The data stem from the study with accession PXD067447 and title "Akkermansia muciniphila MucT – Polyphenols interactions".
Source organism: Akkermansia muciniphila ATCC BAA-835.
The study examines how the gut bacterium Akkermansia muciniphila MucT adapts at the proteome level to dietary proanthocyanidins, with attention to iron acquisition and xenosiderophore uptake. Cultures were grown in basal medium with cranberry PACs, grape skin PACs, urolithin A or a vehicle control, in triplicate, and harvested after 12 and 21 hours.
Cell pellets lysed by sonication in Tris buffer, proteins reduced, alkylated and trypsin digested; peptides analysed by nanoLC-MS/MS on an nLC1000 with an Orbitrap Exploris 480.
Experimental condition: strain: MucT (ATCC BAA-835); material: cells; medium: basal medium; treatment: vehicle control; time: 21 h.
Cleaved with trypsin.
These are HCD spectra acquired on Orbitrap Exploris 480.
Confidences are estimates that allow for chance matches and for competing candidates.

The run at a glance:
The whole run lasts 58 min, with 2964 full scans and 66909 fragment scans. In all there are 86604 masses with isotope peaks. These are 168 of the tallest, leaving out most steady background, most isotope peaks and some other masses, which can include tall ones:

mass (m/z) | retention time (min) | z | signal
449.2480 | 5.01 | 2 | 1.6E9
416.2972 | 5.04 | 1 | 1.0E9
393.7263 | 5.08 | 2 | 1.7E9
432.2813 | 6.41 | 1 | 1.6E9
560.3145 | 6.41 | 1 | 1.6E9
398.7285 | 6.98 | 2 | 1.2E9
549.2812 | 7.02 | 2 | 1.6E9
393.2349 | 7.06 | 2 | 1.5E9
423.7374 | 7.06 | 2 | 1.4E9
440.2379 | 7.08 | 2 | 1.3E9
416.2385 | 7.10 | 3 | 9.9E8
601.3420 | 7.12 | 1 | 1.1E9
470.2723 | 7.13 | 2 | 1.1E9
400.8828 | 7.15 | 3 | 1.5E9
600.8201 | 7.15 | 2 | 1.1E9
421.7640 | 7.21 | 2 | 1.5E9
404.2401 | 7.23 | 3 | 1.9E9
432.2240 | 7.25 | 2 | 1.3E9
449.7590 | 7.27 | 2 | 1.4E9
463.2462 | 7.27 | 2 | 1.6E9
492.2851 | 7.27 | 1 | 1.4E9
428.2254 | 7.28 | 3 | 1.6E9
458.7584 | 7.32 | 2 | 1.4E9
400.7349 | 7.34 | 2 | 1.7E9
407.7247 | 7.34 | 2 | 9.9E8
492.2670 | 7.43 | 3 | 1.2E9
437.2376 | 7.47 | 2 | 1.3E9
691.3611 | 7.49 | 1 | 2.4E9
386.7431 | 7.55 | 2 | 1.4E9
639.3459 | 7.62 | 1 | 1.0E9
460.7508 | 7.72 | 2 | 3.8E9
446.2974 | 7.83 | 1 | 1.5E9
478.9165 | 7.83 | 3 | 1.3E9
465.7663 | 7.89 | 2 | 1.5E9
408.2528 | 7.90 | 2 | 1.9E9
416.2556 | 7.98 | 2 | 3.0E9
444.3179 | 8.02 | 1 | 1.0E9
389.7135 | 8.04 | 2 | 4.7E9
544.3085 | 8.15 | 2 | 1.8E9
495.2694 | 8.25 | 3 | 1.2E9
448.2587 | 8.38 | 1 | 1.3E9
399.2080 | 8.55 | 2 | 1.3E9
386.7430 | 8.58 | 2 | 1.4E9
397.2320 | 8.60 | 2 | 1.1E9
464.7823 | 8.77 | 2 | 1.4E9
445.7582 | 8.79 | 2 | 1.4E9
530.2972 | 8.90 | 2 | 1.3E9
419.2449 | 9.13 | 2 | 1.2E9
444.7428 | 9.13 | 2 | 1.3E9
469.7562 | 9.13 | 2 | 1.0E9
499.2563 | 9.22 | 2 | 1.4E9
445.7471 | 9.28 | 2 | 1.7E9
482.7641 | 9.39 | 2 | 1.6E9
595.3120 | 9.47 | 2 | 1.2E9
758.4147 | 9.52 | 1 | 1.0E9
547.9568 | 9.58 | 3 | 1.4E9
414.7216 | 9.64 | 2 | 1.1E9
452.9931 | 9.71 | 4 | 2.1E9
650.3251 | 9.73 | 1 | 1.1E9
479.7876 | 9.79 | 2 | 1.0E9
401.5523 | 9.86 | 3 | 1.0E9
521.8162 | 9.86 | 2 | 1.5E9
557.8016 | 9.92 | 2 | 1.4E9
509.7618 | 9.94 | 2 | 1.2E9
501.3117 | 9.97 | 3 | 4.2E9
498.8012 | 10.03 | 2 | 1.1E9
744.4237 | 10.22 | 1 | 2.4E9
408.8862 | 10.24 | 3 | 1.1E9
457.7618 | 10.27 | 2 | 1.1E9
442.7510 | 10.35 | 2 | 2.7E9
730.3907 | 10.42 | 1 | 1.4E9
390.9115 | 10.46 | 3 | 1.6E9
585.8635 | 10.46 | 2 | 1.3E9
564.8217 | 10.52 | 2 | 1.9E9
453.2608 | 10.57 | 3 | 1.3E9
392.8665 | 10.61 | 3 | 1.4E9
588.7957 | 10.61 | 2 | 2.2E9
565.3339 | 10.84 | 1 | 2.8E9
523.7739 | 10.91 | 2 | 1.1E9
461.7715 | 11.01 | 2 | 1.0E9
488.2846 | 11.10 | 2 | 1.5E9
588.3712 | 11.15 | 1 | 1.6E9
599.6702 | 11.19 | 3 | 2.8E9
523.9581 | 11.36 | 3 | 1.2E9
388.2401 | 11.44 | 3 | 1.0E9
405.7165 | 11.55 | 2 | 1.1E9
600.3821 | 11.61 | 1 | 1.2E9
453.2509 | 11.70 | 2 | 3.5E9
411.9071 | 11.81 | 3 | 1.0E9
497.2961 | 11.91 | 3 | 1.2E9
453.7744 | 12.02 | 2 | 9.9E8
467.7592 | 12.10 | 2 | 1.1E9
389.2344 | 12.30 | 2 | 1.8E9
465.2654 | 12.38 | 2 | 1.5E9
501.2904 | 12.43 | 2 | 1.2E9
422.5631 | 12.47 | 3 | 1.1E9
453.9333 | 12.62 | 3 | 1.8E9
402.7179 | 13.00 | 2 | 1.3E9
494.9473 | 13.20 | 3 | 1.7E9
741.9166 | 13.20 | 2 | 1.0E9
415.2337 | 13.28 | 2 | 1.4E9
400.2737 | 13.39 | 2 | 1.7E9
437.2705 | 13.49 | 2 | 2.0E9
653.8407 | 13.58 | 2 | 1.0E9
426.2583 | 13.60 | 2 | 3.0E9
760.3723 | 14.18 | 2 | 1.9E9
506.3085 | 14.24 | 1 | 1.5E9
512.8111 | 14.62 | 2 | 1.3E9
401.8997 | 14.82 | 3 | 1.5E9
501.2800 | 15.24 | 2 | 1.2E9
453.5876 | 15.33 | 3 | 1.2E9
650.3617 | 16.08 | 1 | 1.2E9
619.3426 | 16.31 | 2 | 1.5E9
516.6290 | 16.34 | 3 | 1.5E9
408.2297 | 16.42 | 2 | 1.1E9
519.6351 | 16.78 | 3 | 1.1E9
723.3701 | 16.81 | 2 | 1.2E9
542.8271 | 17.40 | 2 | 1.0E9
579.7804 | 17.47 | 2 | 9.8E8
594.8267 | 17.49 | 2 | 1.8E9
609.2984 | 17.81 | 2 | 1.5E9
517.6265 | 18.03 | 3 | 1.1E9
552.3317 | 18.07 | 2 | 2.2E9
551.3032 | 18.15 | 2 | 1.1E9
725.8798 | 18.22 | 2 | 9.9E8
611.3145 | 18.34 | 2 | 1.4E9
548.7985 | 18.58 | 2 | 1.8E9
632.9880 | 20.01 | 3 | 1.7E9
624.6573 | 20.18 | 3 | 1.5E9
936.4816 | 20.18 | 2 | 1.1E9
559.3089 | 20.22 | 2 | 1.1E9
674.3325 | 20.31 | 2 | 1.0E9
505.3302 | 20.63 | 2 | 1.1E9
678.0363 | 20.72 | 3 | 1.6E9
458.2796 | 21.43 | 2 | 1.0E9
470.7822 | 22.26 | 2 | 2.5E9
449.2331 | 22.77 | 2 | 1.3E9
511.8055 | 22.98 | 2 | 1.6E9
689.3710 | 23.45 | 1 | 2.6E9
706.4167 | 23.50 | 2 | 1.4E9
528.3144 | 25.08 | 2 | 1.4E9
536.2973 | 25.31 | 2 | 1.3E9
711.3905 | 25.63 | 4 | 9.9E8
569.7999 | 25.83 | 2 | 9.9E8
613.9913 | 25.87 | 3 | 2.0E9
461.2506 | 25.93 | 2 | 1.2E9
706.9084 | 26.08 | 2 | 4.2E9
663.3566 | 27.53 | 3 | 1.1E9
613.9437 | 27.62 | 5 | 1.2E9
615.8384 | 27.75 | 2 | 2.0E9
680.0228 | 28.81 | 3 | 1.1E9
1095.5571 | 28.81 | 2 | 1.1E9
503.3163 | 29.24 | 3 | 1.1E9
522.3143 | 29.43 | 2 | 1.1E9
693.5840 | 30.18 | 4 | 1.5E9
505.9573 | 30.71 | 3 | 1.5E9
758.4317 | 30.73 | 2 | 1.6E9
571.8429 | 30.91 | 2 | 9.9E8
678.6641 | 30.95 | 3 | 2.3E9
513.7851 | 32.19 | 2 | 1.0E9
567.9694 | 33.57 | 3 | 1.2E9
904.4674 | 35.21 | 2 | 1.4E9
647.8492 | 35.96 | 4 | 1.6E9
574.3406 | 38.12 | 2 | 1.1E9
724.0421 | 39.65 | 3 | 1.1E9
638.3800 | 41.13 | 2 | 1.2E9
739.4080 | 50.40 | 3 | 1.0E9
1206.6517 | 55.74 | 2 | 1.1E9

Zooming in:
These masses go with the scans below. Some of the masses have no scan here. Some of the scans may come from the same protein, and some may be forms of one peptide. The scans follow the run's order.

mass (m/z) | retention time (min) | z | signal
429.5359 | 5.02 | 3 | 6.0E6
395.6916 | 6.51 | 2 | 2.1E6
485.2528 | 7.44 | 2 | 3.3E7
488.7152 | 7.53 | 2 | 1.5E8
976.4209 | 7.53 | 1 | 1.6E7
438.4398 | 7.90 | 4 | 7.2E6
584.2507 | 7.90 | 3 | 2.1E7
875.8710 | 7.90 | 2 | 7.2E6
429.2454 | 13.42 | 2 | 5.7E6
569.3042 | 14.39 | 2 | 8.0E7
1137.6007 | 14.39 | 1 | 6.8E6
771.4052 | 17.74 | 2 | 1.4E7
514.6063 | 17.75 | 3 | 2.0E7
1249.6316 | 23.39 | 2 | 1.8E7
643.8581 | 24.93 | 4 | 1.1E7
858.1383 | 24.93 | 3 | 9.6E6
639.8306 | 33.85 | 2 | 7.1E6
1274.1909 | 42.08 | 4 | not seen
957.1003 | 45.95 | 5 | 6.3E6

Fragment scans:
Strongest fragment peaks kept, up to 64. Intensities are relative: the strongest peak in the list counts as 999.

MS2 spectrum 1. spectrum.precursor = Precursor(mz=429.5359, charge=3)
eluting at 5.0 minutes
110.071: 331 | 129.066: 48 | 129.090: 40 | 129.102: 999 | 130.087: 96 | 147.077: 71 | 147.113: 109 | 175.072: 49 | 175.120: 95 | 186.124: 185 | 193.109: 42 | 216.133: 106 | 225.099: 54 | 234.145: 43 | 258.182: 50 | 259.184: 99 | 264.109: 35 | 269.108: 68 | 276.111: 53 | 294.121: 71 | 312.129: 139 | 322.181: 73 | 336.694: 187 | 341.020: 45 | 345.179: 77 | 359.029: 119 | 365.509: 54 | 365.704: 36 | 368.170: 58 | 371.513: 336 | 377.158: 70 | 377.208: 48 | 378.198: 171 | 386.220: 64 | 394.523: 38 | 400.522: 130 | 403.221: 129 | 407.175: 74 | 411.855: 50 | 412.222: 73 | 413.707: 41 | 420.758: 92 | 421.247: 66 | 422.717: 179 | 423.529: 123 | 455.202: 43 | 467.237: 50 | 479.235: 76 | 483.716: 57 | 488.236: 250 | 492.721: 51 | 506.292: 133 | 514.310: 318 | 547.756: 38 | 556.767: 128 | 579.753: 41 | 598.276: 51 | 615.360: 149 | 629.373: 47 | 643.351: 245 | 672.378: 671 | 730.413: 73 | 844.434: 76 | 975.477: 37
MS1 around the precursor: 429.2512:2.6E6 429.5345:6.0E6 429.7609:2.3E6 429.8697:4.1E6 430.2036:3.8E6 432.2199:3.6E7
Interpreted peaks: no ion series assigned
Likeliest peptide: unassigned

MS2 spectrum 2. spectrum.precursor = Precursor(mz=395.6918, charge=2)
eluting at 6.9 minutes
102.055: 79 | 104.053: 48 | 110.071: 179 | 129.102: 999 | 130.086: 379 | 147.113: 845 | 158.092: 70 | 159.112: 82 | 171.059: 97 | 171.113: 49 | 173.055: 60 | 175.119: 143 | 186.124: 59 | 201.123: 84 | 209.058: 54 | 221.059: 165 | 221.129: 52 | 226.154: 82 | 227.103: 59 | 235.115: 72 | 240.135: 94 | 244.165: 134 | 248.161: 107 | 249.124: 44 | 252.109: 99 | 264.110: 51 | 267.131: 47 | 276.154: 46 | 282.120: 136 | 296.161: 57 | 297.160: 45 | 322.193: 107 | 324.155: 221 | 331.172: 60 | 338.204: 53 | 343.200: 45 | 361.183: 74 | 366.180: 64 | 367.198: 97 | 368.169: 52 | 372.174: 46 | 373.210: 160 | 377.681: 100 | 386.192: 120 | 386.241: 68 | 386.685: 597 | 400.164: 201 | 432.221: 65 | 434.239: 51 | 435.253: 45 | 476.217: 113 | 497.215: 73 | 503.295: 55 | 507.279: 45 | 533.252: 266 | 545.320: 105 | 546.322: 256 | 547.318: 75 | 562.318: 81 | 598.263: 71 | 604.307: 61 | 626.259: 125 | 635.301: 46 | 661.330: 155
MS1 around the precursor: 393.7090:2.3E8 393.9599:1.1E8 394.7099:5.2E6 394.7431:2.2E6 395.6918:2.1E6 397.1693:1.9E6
Interpreted peaks: [(147.113, "y1 +K"), (276.154, "y2 +E"), (373.210, "y3 +P"), (476.217, "y4 +C"), (604.307, "y5 +K"), (661.330, "y6 +G"), (331.172, "y6^2+"), (129.102, "y1-H2O"), (130.086, "y1-NH3"), (297.160, "b3-H2O"), (400.164, "b4-H2O"), (497.215, "b5-H2O"), (626.259, "b6-H2O"), (102.055, "a1"), (386.685, "p-H2O^2+")]
Likeliest peptide: EGKCPEK (near certain, 99%)

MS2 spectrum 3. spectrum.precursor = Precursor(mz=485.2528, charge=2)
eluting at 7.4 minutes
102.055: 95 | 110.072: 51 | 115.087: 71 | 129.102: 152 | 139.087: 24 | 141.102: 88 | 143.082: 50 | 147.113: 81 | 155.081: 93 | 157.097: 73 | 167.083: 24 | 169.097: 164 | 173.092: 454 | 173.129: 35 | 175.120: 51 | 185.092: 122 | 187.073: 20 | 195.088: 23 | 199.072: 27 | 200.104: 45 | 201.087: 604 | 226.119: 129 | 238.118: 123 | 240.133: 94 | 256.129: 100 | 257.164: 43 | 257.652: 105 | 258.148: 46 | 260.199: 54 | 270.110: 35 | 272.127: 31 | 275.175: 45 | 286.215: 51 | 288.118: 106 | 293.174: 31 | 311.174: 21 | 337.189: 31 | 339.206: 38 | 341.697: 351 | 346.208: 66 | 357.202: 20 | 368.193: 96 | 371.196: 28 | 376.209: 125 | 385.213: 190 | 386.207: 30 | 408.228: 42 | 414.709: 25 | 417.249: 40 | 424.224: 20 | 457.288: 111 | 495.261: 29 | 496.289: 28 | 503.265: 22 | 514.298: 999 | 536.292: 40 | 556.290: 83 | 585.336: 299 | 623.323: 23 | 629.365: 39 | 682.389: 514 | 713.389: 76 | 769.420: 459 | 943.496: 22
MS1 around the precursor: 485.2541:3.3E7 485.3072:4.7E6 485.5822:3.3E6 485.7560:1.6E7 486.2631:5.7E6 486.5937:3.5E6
Interpreted peaks: [(147.113, "y1 +K"), (346.208, "y3 +AQ"), (417.249, "y4 +A"), (514.298, "y5 +P"), (257.652, "y5^2+"), (585.336, "y6 +A"), (293.174, "y6^2+"), (682.389, "y7 +P"), (341.697, "y7^2+"), (769.420, "y8 +S"), (385.213, "y8^2+"), (201.087, "b2 +AE"), (288.118, "b3 +S"), (129.102, "y1-H2O"), (376.209, "y8-H2O^2+"), (270.110, "b3-H2O"), (173.092, "a2"), (115.087, "int(AA-CO)"), (141.102, "int(PA-CO)"), (143.082, "int(AA)"), (157.097, "int(SP-CO)"), (167.083, "int(SP-H2O)"), (169.097, "int(PA)"), (185.092, "int(SP)"), (200.104, "int(AQ)"), (238.118, "int(SPA-H2O)"), (240.133, "int(APA)"), (256.129, "int(SPA)"), (311.174, "int(APAA)"), (337.189, "int(PAPA)"), (368.193, "int(PAAQ)"), (102.055, "imm. E")]
Likeliest peptide: AESPAPAAQK (near certain, 99%)

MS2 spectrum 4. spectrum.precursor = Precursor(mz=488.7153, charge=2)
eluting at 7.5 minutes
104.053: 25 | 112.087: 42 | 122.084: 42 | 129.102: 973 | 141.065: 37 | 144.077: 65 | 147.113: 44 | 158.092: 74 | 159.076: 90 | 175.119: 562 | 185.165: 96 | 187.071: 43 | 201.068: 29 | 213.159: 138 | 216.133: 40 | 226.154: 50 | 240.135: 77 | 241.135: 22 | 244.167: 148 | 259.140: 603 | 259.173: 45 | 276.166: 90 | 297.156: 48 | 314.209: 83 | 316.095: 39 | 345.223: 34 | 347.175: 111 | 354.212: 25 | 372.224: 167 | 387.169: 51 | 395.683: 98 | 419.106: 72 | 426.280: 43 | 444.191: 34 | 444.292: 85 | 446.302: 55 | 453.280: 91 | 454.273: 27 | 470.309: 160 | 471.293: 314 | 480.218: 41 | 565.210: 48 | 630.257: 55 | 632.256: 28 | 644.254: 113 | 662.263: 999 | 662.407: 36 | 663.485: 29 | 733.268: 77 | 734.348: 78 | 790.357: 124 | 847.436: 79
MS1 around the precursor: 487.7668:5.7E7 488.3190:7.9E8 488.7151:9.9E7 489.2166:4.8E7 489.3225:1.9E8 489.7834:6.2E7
Interpreted peaks: [(147.113, "y1 +K"), (244.167, "y2 +P"), (347.175, "y3 +C"), (565.210, "y5 +CD"), (662.263, "y6 +P"), (790.357, "y7 +K"), (395.683, "y7^2+"), (187.071, "b2 +GE"), (630.257, "b6"), (733.268, "b7 +C"), (129.102, "y1-H2O"), (226.154, "y2-H2O"), (444.191, "y4-H2O"), (644.254, "y6-H2O"), (387.169, "y7-NH3^2+"), (297.156, "b3-H2O"), (159.076, "a2"), (316.095, "int(PCD)"), (419.106, "int(PCDC)")]
Likeliest peptide: GEKPCDCPK (near certain, 99%)

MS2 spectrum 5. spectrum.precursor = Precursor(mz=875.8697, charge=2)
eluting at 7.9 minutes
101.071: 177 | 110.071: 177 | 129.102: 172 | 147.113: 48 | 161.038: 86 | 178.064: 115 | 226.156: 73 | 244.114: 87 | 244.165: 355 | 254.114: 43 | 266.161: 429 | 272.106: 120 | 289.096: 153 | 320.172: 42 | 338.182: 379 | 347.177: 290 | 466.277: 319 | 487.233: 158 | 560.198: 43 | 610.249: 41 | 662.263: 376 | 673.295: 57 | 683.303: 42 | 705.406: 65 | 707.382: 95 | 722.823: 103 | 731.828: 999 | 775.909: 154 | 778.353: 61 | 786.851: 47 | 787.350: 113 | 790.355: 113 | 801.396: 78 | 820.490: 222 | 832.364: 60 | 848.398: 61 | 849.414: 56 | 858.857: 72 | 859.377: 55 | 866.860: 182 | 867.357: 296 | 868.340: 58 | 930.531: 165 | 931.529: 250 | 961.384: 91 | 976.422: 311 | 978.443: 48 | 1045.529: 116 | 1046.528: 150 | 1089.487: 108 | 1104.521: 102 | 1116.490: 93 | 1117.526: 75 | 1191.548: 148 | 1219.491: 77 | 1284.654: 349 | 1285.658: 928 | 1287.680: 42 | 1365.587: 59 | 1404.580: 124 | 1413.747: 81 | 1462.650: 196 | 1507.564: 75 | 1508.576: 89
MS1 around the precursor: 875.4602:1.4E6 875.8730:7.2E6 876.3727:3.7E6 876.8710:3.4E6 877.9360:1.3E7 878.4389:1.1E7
Compared with scan 4, the neutral mass is about 774.31 Da heavier. Recurring here: that scan's y1, y2, y3, y6 and y7. Shifted by that mass: scan 4's b2 to 961.384 (b9 here), b6 to 1404.580 (b13 here), b7 to 1507.564 (b14 here).
Interpreted peaks: [(147.113, "y1 +K"), (244.165, "y2 +P"), (347.177, "y3 +C"), (662.263, "y6 +PCD"), (790.355, "y7 +K"), (976.422, "y9 +GE"), (1104.521, "y10 +K"), (1191.548, "y11 +S"), (1365.587, "y12 +C[Propionamide]"), (683.303, "y12^2+"), (1462.650, "y13 +P"), (731.828, "y13^2+"), (161.038, "b2 +CG"), (289.096, "b3 +Q"), (560.198, "b5 +PC[Propionamide]"), (961.384, "b9"), (1089.487, "b10 +K"), (1404.580, "b13 +PCD"), (1507.564, "b14 +C"), (129.102, "y1-H2O"), (226.156, "y2-H2O"), (722.823, "y13-H2O^2+"), (786.851, "y14-H2O^2+"), (787.350, "y14-NH3^2+"), (866.860, "p-H2O^2+"), (867.357, "p-NH3^2+"), (272.106, "int(PC[Propionamide])"), (487.233, "int(PC[Propionamide]SK)"), (673.295, "int(PC[Propionamide]SKGE)"), (101.071, "imm. Q"), (1508.576, "b14 M+1")]
Likeliest peptide: CGQPC[Propionamide]SKGEKPCDCPK (very likely, 90%)

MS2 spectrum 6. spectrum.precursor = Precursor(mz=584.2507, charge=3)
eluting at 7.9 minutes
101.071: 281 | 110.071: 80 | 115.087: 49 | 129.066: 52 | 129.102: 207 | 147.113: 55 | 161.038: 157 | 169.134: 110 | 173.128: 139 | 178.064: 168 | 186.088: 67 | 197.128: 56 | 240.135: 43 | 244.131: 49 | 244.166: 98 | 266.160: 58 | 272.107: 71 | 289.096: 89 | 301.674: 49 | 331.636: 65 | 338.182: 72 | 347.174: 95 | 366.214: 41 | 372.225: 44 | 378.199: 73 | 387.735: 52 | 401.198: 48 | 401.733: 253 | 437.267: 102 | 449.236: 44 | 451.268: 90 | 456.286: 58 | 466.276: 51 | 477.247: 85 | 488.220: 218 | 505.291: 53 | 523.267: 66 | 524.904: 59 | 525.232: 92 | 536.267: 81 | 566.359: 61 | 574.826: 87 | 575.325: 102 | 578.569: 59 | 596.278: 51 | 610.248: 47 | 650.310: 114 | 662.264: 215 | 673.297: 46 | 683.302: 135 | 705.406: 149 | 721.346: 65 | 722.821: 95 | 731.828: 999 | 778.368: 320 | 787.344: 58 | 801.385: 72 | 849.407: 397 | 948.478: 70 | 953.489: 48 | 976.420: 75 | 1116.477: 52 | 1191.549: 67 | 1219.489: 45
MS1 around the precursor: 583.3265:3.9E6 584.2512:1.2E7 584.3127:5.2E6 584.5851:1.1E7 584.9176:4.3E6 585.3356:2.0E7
The same neutral mass as scan 5, at another charge and at about the same time. The peaks in common include scan 5's y1, y2, y3, y6, y9, y11, y12^2+ and y13^2+.
Interpreted peaks: [(147.113, "y1 +K"), (244.166, "y2 +P"), (347.174, "y3 +C"), (662.264, "y6 +PCD"), (331.636, "y6^2+"), (976.420, "y9 +GEK"), (1191.549, "y11 +SK"), (596.278, "y11^2+"), (683.302, "y12^2+ +C[Propionamide]"), (731.828, "y13^2+ +P"), (488.220, "y13^3+"), (161.038, "b2 +CG"), (289.096, "b3 +Q"), (129.102, "y1-H2O"), (722.821, "y13-H2O^2+"), (787.344, "y14-NH3^2+"), (673.297, "int(PC[Propionamide]SKGE)"), (101.071, "imm. Q")]
Likeliest peptide: CGQPC[Propionamide]SKGEKPCDCPK (very likely, 90%)

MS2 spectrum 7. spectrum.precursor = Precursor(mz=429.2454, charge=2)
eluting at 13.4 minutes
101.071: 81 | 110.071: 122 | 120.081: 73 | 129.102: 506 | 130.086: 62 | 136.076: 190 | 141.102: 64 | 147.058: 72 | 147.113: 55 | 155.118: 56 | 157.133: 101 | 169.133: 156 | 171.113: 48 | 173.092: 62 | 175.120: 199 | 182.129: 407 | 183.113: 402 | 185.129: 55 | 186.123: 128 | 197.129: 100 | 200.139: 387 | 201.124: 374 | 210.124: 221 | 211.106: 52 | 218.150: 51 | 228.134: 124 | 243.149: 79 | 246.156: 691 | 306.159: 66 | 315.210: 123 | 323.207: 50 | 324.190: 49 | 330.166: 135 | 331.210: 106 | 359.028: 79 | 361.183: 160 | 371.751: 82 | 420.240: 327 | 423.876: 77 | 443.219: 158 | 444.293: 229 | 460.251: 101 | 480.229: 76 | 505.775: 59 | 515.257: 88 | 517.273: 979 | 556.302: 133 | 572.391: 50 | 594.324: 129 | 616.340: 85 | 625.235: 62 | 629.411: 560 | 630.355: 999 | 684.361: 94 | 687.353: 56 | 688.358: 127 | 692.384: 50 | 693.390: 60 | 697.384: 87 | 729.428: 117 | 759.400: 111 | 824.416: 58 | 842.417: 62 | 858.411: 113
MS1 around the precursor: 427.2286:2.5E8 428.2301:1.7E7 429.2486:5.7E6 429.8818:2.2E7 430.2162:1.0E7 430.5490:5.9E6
Interpreted peaks: [(175.120, "y1 +R"), (246.156, "y2 +A"), (361.183, "y3 +D"), (460.251, "y4 +V"), (517.273, "y5 +G"), (630.355, "y6 +I"), (729.428, "y7 +V"), (228.134, "b2 +QV"), (210.124, "b2-H2O"), (211.106, "b2-NH3"), (323.207, "b3-H2O"), (324.190, "b3-NH3"), (594.324, "b6-H2O"), (101.071, "a1"), (200.139, "a2"), (420.240, "p-H2O^2+"), (171.113, "int(IG)")]
Likeliest peptide: QVIGVDAR (near certain, 99%)
Apparently also in the isolation window: DIGKIGVR [z=2] - y3 331.210, y4 444.293, y5 572.391, y6 629.411

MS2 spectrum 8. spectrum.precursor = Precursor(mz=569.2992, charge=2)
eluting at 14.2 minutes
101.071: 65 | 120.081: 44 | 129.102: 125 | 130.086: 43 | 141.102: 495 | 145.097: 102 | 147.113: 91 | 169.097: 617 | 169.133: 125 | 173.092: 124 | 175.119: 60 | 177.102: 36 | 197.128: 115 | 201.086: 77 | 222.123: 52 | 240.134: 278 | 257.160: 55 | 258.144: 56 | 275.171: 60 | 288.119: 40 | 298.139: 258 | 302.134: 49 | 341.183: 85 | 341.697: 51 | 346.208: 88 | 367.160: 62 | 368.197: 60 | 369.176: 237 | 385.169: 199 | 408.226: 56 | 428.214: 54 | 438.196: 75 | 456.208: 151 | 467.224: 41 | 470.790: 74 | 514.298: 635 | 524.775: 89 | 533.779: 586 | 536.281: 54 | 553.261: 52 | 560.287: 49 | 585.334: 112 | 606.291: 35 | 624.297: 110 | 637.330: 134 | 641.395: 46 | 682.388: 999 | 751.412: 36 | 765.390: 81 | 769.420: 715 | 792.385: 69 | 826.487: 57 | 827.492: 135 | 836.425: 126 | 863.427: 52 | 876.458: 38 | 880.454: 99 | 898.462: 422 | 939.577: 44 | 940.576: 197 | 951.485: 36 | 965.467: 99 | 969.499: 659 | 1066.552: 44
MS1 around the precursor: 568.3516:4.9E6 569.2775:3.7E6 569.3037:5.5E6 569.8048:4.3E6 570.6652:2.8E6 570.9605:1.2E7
Relative to scan 3, this peptide measures about 168.09 Da heavier. Recurring here: that scan's y1, y3, y5, y6, y7, y7^2+ and y8. Moved by the same mass: that scan's b2 to 369.176 (b4 here), b3 to 456.208 (b5 here).
Interpreted peaks: [(147.113, "y1 +K"), (275.171, "y2 +Q"), (346.208, "y3 +A"), (514.298, "y5 +PA"), (585.334, "y6 +A"), (682.388, "y7 +P"), (341.697, "y7^2+"), (769.420, "y8 +S"), (898.462, "y9 +E"), (969.499, "y10 +A"), (1066.552, "y11 +P"), (533.779, "y11^2+"), (169.097, "b2 +AP"), (240.134, "b3 +A"), (369.176, "b4 +E"), (456.208, "b5 +S"), (553.261, "b6 +P"), (624.297, "b7 +A"), (792.385, "b9 +PA"), (863.427, "b10 +A"), (129.102, "y1-H2O"), (130.086, "y1-NH3"), (257.160, "y2-H2O"), (258.144, "y2-NH3"), (751.412, "y8-H2O"), (880.454, "y9-H2O"), (951.485, "y10-H2O"), (524.775, "y11-H2O^2+"), (222.123, "b3-H2O"), (438.196, "b5-H2O"), (606.291, "b7-H2O"), (141.102, "a2"), (341.183, "a4"), (428.214, "a5"), (560.287, "p-H2O^2+"), (173.092, "int(AE-CO)"), (201.086, "int(AE)"), (288.119, "int(AES)"), (298.139, "int(PAE)"), (385.169, "int(PAES)"), (408.226, "int(PAPAA)"), (536.281, "int(PAPAAQ)"), (101.071, "imm. Q")]
Likeliest peptide: APAESPAPAAQK (near certain, 99%)

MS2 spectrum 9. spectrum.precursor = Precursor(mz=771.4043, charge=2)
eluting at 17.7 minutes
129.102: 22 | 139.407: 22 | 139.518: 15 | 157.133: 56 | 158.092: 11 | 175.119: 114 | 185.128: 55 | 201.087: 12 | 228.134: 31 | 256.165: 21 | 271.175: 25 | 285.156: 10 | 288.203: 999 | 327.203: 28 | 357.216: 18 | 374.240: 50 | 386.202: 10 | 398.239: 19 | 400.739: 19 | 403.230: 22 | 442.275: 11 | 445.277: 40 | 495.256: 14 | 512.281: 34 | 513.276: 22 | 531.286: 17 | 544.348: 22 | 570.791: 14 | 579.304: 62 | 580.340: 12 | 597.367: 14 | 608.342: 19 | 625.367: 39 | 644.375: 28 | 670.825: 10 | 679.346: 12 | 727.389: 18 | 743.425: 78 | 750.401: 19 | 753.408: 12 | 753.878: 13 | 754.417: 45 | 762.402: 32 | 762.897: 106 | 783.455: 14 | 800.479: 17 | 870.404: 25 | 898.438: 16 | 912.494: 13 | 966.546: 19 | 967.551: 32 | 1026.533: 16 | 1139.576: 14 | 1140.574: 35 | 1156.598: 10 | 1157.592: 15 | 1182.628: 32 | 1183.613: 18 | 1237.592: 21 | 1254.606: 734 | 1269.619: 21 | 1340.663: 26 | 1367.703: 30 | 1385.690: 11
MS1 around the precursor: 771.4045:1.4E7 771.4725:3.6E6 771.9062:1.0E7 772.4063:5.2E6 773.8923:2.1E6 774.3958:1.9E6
Interpreted peaks: [(175.119, "y1 +R"), (288.203, "y2 +L"), (403.230, "y3 +D"), (531.286, "y4 +Q"), (644.375, "y5 +L"), (800.479, "y6 +R"), (400.739, "y6^2+"), (1157.592, "y9 +NNE"), (579.304, "y9^2+"), (679.346, "y11^2+ +AE"), (185.128, "b2 +AL"), (256.165, "b3 +A"), (898.438, "b8"), (1139.576, "b10 +LQ"), (1254.606, "b11 +D"), (1367.703, "b12 +L"), (158.092, "y1-NH3"), (271.175, "y2-NH3"), (386.202, "y3-NH3"), (513.276, "y4-H2O"), (783.455, "y6-NH3"), (912.494, "y7-NH3"), (1026.533, "y8-NH3"), (1140.574, "y9-NH3"), (570.791, "y9-NH3^2+"), (1269.619, "y10-NH3"), (1340.663, "y11-NH3"), (670.825, "y11-NH3^2+"), (1237.592, "b11-NH3"), (157.133, "a2"), (762.402, "p-H2O^2+"), (762.897, "p-NH3^2+"), (201.087, "int(AE)")]
Likeliest peptide: ALAENNERLQDLR (near certain, 99%)

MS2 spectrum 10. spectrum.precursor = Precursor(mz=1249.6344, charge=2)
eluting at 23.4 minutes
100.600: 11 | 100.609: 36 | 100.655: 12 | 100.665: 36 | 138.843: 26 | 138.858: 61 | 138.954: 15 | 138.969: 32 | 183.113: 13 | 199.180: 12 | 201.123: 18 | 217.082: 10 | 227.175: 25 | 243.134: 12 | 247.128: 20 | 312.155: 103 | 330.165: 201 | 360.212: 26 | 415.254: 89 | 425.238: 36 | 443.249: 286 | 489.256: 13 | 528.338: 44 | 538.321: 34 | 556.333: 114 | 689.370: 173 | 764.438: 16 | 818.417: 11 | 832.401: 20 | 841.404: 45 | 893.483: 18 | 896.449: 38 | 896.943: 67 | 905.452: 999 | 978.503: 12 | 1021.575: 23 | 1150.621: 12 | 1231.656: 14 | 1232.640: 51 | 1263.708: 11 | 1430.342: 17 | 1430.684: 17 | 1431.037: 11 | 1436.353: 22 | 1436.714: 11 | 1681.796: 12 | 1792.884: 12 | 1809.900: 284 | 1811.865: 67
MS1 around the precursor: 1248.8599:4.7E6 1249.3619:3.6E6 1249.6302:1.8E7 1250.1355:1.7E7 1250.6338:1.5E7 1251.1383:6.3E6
Interpreted peaks: no ion series assigned
Likeliest peptide: unidentified

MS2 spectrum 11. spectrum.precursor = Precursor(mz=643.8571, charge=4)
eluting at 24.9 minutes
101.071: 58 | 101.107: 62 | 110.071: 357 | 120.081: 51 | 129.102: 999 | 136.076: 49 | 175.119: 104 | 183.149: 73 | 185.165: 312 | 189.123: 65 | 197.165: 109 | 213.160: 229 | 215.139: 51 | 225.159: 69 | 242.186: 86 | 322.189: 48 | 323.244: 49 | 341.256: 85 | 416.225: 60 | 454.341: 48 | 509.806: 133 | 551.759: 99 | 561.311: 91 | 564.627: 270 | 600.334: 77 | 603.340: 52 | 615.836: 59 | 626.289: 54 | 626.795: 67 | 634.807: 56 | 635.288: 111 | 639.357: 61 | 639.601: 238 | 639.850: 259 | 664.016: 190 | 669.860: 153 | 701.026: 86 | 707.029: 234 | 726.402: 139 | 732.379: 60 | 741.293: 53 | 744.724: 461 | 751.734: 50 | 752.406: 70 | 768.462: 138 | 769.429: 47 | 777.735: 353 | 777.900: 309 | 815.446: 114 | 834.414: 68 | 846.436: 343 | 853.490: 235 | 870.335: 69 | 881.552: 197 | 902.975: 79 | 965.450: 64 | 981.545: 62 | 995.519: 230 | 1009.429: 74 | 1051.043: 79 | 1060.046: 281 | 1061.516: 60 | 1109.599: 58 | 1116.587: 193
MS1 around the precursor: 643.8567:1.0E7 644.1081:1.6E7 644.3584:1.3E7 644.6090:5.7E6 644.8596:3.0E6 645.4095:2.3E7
Interpreted peaks: [(189.123, "y2 +GL"), (600.334, "y6"), (853.490, "y8 +PR"), (981.545, "y9 +Q"), (1109.599, "y10 +Q"), (669.860, "y12^2+ +TQ"), (726.402, "y13^2+ +I"), (777.900, "y14^2+ +C"), (846.436, "y15^2+ +H"), (564.627, "y15^3+"), (902.975, "y16^2+ +I"), (995.519, "y19^2+ +GGA"), (664.016, "y19^3+"), (1060.046, "y20^2+ +E"), (707.029, "y20^3+"), (1116.587, "y21^2+ +L"), (744.724, "y21^3+"), (815.446, "y23^3+ +LV"), (242.186, "b2 +KL"), (341.256, "b3 +V"), (454.341, "b4 +L"), (768.462, "b8"), (881.552, "b9 +I"), (509.806, "b10^2+ +H"), (561.311, "b11^2+ +C"), (1051.043, "y20-H2O^2+"), (225.159, "b2-NH3"), (323.244, "b3-H2O"), (101.107, "a1"), (639.357, "p-H2O^4+"), (639.601, "p-NH3^4+"), (185.165, "int(LV-CO)"), (213.160, "int(LV)"), (215.139, "int(IT)"), (322.189, "int(AIH)"), (101.071, "imm. Q"), (110.071, "imm. H"), (639.850, "p-NH3^4+ M+1")]
Likeliest peptide: KLVLEGGAIHCITQQQPRPGKEGL (near certain, 99%)

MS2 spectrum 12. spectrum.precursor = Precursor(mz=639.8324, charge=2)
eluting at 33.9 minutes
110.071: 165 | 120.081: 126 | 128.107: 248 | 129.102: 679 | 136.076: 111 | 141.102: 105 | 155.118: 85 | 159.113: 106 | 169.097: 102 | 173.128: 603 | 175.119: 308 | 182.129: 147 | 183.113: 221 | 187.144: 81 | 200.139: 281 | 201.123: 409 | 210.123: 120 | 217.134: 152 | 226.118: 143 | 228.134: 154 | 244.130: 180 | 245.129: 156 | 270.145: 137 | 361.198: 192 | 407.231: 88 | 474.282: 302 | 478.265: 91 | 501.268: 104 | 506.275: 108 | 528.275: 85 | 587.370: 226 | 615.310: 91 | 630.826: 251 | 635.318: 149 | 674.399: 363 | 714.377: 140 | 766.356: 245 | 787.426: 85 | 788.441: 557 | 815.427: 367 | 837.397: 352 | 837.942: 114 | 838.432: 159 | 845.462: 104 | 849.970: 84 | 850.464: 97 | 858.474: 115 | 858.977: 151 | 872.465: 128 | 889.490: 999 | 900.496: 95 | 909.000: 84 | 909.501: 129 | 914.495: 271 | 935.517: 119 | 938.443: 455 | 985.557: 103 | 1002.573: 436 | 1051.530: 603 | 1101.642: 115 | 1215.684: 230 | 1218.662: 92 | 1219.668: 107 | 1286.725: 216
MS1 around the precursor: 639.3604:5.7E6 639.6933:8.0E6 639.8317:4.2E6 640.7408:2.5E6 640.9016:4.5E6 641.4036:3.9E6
Interpreted peaks: [(175.119, "y1 +R"), (506.275, "y4 +SMI"), (635.318, "y5 +E"), (766.356, "y6 +M"), (837.397, "y7 +A"), (938.443, "y8 +T"), (1051.530, "y9 +L"), (228.134, "b2 +QV"), (210.123, "b2-H2O"), (200.139, "a2"), (630.826, "p-H2O^2+")]
Likeliest peptide: QVLTAMESMIR (near certain, 99%)
Apparently also in the isolation window: VTSVDKANVLTNSLLWR [z=3] - b2 201.123, y2 361.198, y3 474.282, y4 587.370, y5 674.399, y6 788.441, b8 815.427, y7 889.490, b9 914.495, y8 1002.573, y9 1101.642, y10 1215.684, y11 1286.725

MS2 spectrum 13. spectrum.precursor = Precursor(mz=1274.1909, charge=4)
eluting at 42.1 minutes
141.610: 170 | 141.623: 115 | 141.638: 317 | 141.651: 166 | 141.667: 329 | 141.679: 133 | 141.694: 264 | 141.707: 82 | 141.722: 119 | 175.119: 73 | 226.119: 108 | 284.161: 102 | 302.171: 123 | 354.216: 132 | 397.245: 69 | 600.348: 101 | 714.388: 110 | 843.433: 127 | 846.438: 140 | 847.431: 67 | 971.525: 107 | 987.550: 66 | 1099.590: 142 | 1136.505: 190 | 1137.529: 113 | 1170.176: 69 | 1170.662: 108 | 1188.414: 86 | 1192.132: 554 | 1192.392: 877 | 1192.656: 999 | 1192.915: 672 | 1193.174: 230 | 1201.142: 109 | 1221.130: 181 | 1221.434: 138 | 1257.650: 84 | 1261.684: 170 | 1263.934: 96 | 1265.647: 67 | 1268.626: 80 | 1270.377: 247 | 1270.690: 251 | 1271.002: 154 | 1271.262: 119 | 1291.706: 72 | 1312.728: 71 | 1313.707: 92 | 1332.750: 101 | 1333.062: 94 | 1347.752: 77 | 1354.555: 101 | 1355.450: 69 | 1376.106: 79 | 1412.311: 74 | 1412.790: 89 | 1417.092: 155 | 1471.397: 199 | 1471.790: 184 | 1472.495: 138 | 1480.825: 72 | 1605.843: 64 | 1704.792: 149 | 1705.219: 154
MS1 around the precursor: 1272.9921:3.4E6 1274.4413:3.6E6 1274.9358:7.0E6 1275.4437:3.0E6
Interpreted peaks: no ion series assigned
Likeliest peptide: unidentified

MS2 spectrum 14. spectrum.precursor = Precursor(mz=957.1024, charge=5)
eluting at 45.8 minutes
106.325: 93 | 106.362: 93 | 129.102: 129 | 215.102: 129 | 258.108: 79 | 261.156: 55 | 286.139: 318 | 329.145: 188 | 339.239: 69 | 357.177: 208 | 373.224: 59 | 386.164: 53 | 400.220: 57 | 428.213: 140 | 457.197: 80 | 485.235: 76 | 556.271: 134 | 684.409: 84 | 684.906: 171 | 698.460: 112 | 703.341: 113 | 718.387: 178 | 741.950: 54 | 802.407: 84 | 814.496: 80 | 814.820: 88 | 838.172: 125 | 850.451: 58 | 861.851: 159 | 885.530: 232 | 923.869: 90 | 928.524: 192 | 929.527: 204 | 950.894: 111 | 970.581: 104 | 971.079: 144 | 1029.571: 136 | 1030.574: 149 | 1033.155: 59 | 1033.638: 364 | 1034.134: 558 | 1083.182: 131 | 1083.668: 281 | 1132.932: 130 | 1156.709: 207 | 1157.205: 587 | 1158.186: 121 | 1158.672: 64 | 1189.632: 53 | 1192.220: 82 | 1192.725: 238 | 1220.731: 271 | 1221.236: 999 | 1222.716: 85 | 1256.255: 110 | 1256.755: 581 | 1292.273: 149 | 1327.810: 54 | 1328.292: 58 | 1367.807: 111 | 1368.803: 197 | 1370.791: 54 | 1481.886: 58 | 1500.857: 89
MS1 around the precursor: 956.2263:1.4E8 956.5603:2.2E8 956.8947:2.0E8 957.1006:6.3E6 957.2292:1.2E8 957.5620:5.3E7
Interpreted peaks: no ion series assigned
Likeliest peptide: no reliable match
A peptide near this m/z would explain some peaks: VDAAAGAFVPFKLVLPLKTPIPVNFNK [z=3] - b2 215.102, y2 261.156, b3 286.139, b4 357.177, b5 428.213, b6 485.235, b7 556.271, b8 703.341, y6 718.387, b9 802.407, y8 928.524, y9 1029.571, y12 1367.807

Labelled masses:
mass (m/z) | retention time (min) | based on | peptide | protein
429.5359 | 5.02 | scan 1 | unknown | -
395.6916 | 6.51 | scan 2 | EGKCPEK | Metallothionein (B2URQ0)
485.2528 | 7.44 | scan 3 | AESPAPAAQK | Metallothionein (B2URQ0)
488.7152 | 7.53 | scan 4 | GEKPCDCPK | Metallothionein (B2URQ0)
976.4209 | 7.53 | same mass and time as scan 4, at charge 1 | GEKPCDCPK | Metallothionein (B2URQ0)
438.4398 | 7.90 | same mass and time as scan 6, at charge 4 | CGQPC[Propionamide]SKGEKPCDCPK | Metallothionein (B2URQ0)
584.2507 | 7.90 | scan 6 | CGQPC[Propionamide]SKGEKPCDCPK | Metallothionein (B2URQ0)
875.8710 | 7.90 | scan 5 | CGQPC[Propionamide]SKGEKPCDCPK | Metallothionein (B2URQ0)
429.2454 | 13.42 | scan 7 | QVIGVDAR | Agmatine deiminase (B2ULR8)
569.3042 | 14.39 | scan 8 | APAESPAPAAQK | Metallothionein (B2URQ0)
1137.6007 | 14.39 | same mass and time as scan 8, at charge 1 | APAESPAPAAQK | Metallothionein (B2URQ0)
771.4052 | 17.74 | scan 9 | ALAENNERLQDLR | Agmatine deiminase (B2ULR8)
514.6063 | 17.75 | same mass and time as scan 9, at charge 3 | ALAENNERLQDLR | Agmatine deiminase (B2ULR8)
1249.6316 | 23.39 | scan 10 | unknown | -
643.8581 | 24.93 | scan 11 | KLVLEGGAIHCITQQQPRPGKEGL | Agmatine deiminase (B2ULR8)
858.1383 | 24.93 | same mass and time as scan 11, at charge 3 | KLVLEGGAIHCITQQQPRPGKEGL | Agmatine deiminase (B2ULR8)
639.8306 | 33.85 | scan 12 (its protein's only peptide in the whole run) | QVLTAMESMIR | GntR domain protein (B2URC0) (rests on one peptide)
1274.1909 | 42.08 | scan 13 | unknown | -
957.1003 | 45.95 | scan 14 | unknown | -

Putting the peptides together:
- Scans 2, 3, 4, 5, 6 and 8: 5 peptides of Metallothionein (Amuc_1311, B2URQ0). These scans cover residues 25-36 and 51-73 of its 80 residues.
- Scans 7, 9 and 11: 3 peptides of Agmatine deiminase (Amuc_0117, B2ULR8). These scans cover residues 240-252 and 320-351 of its 351 residues.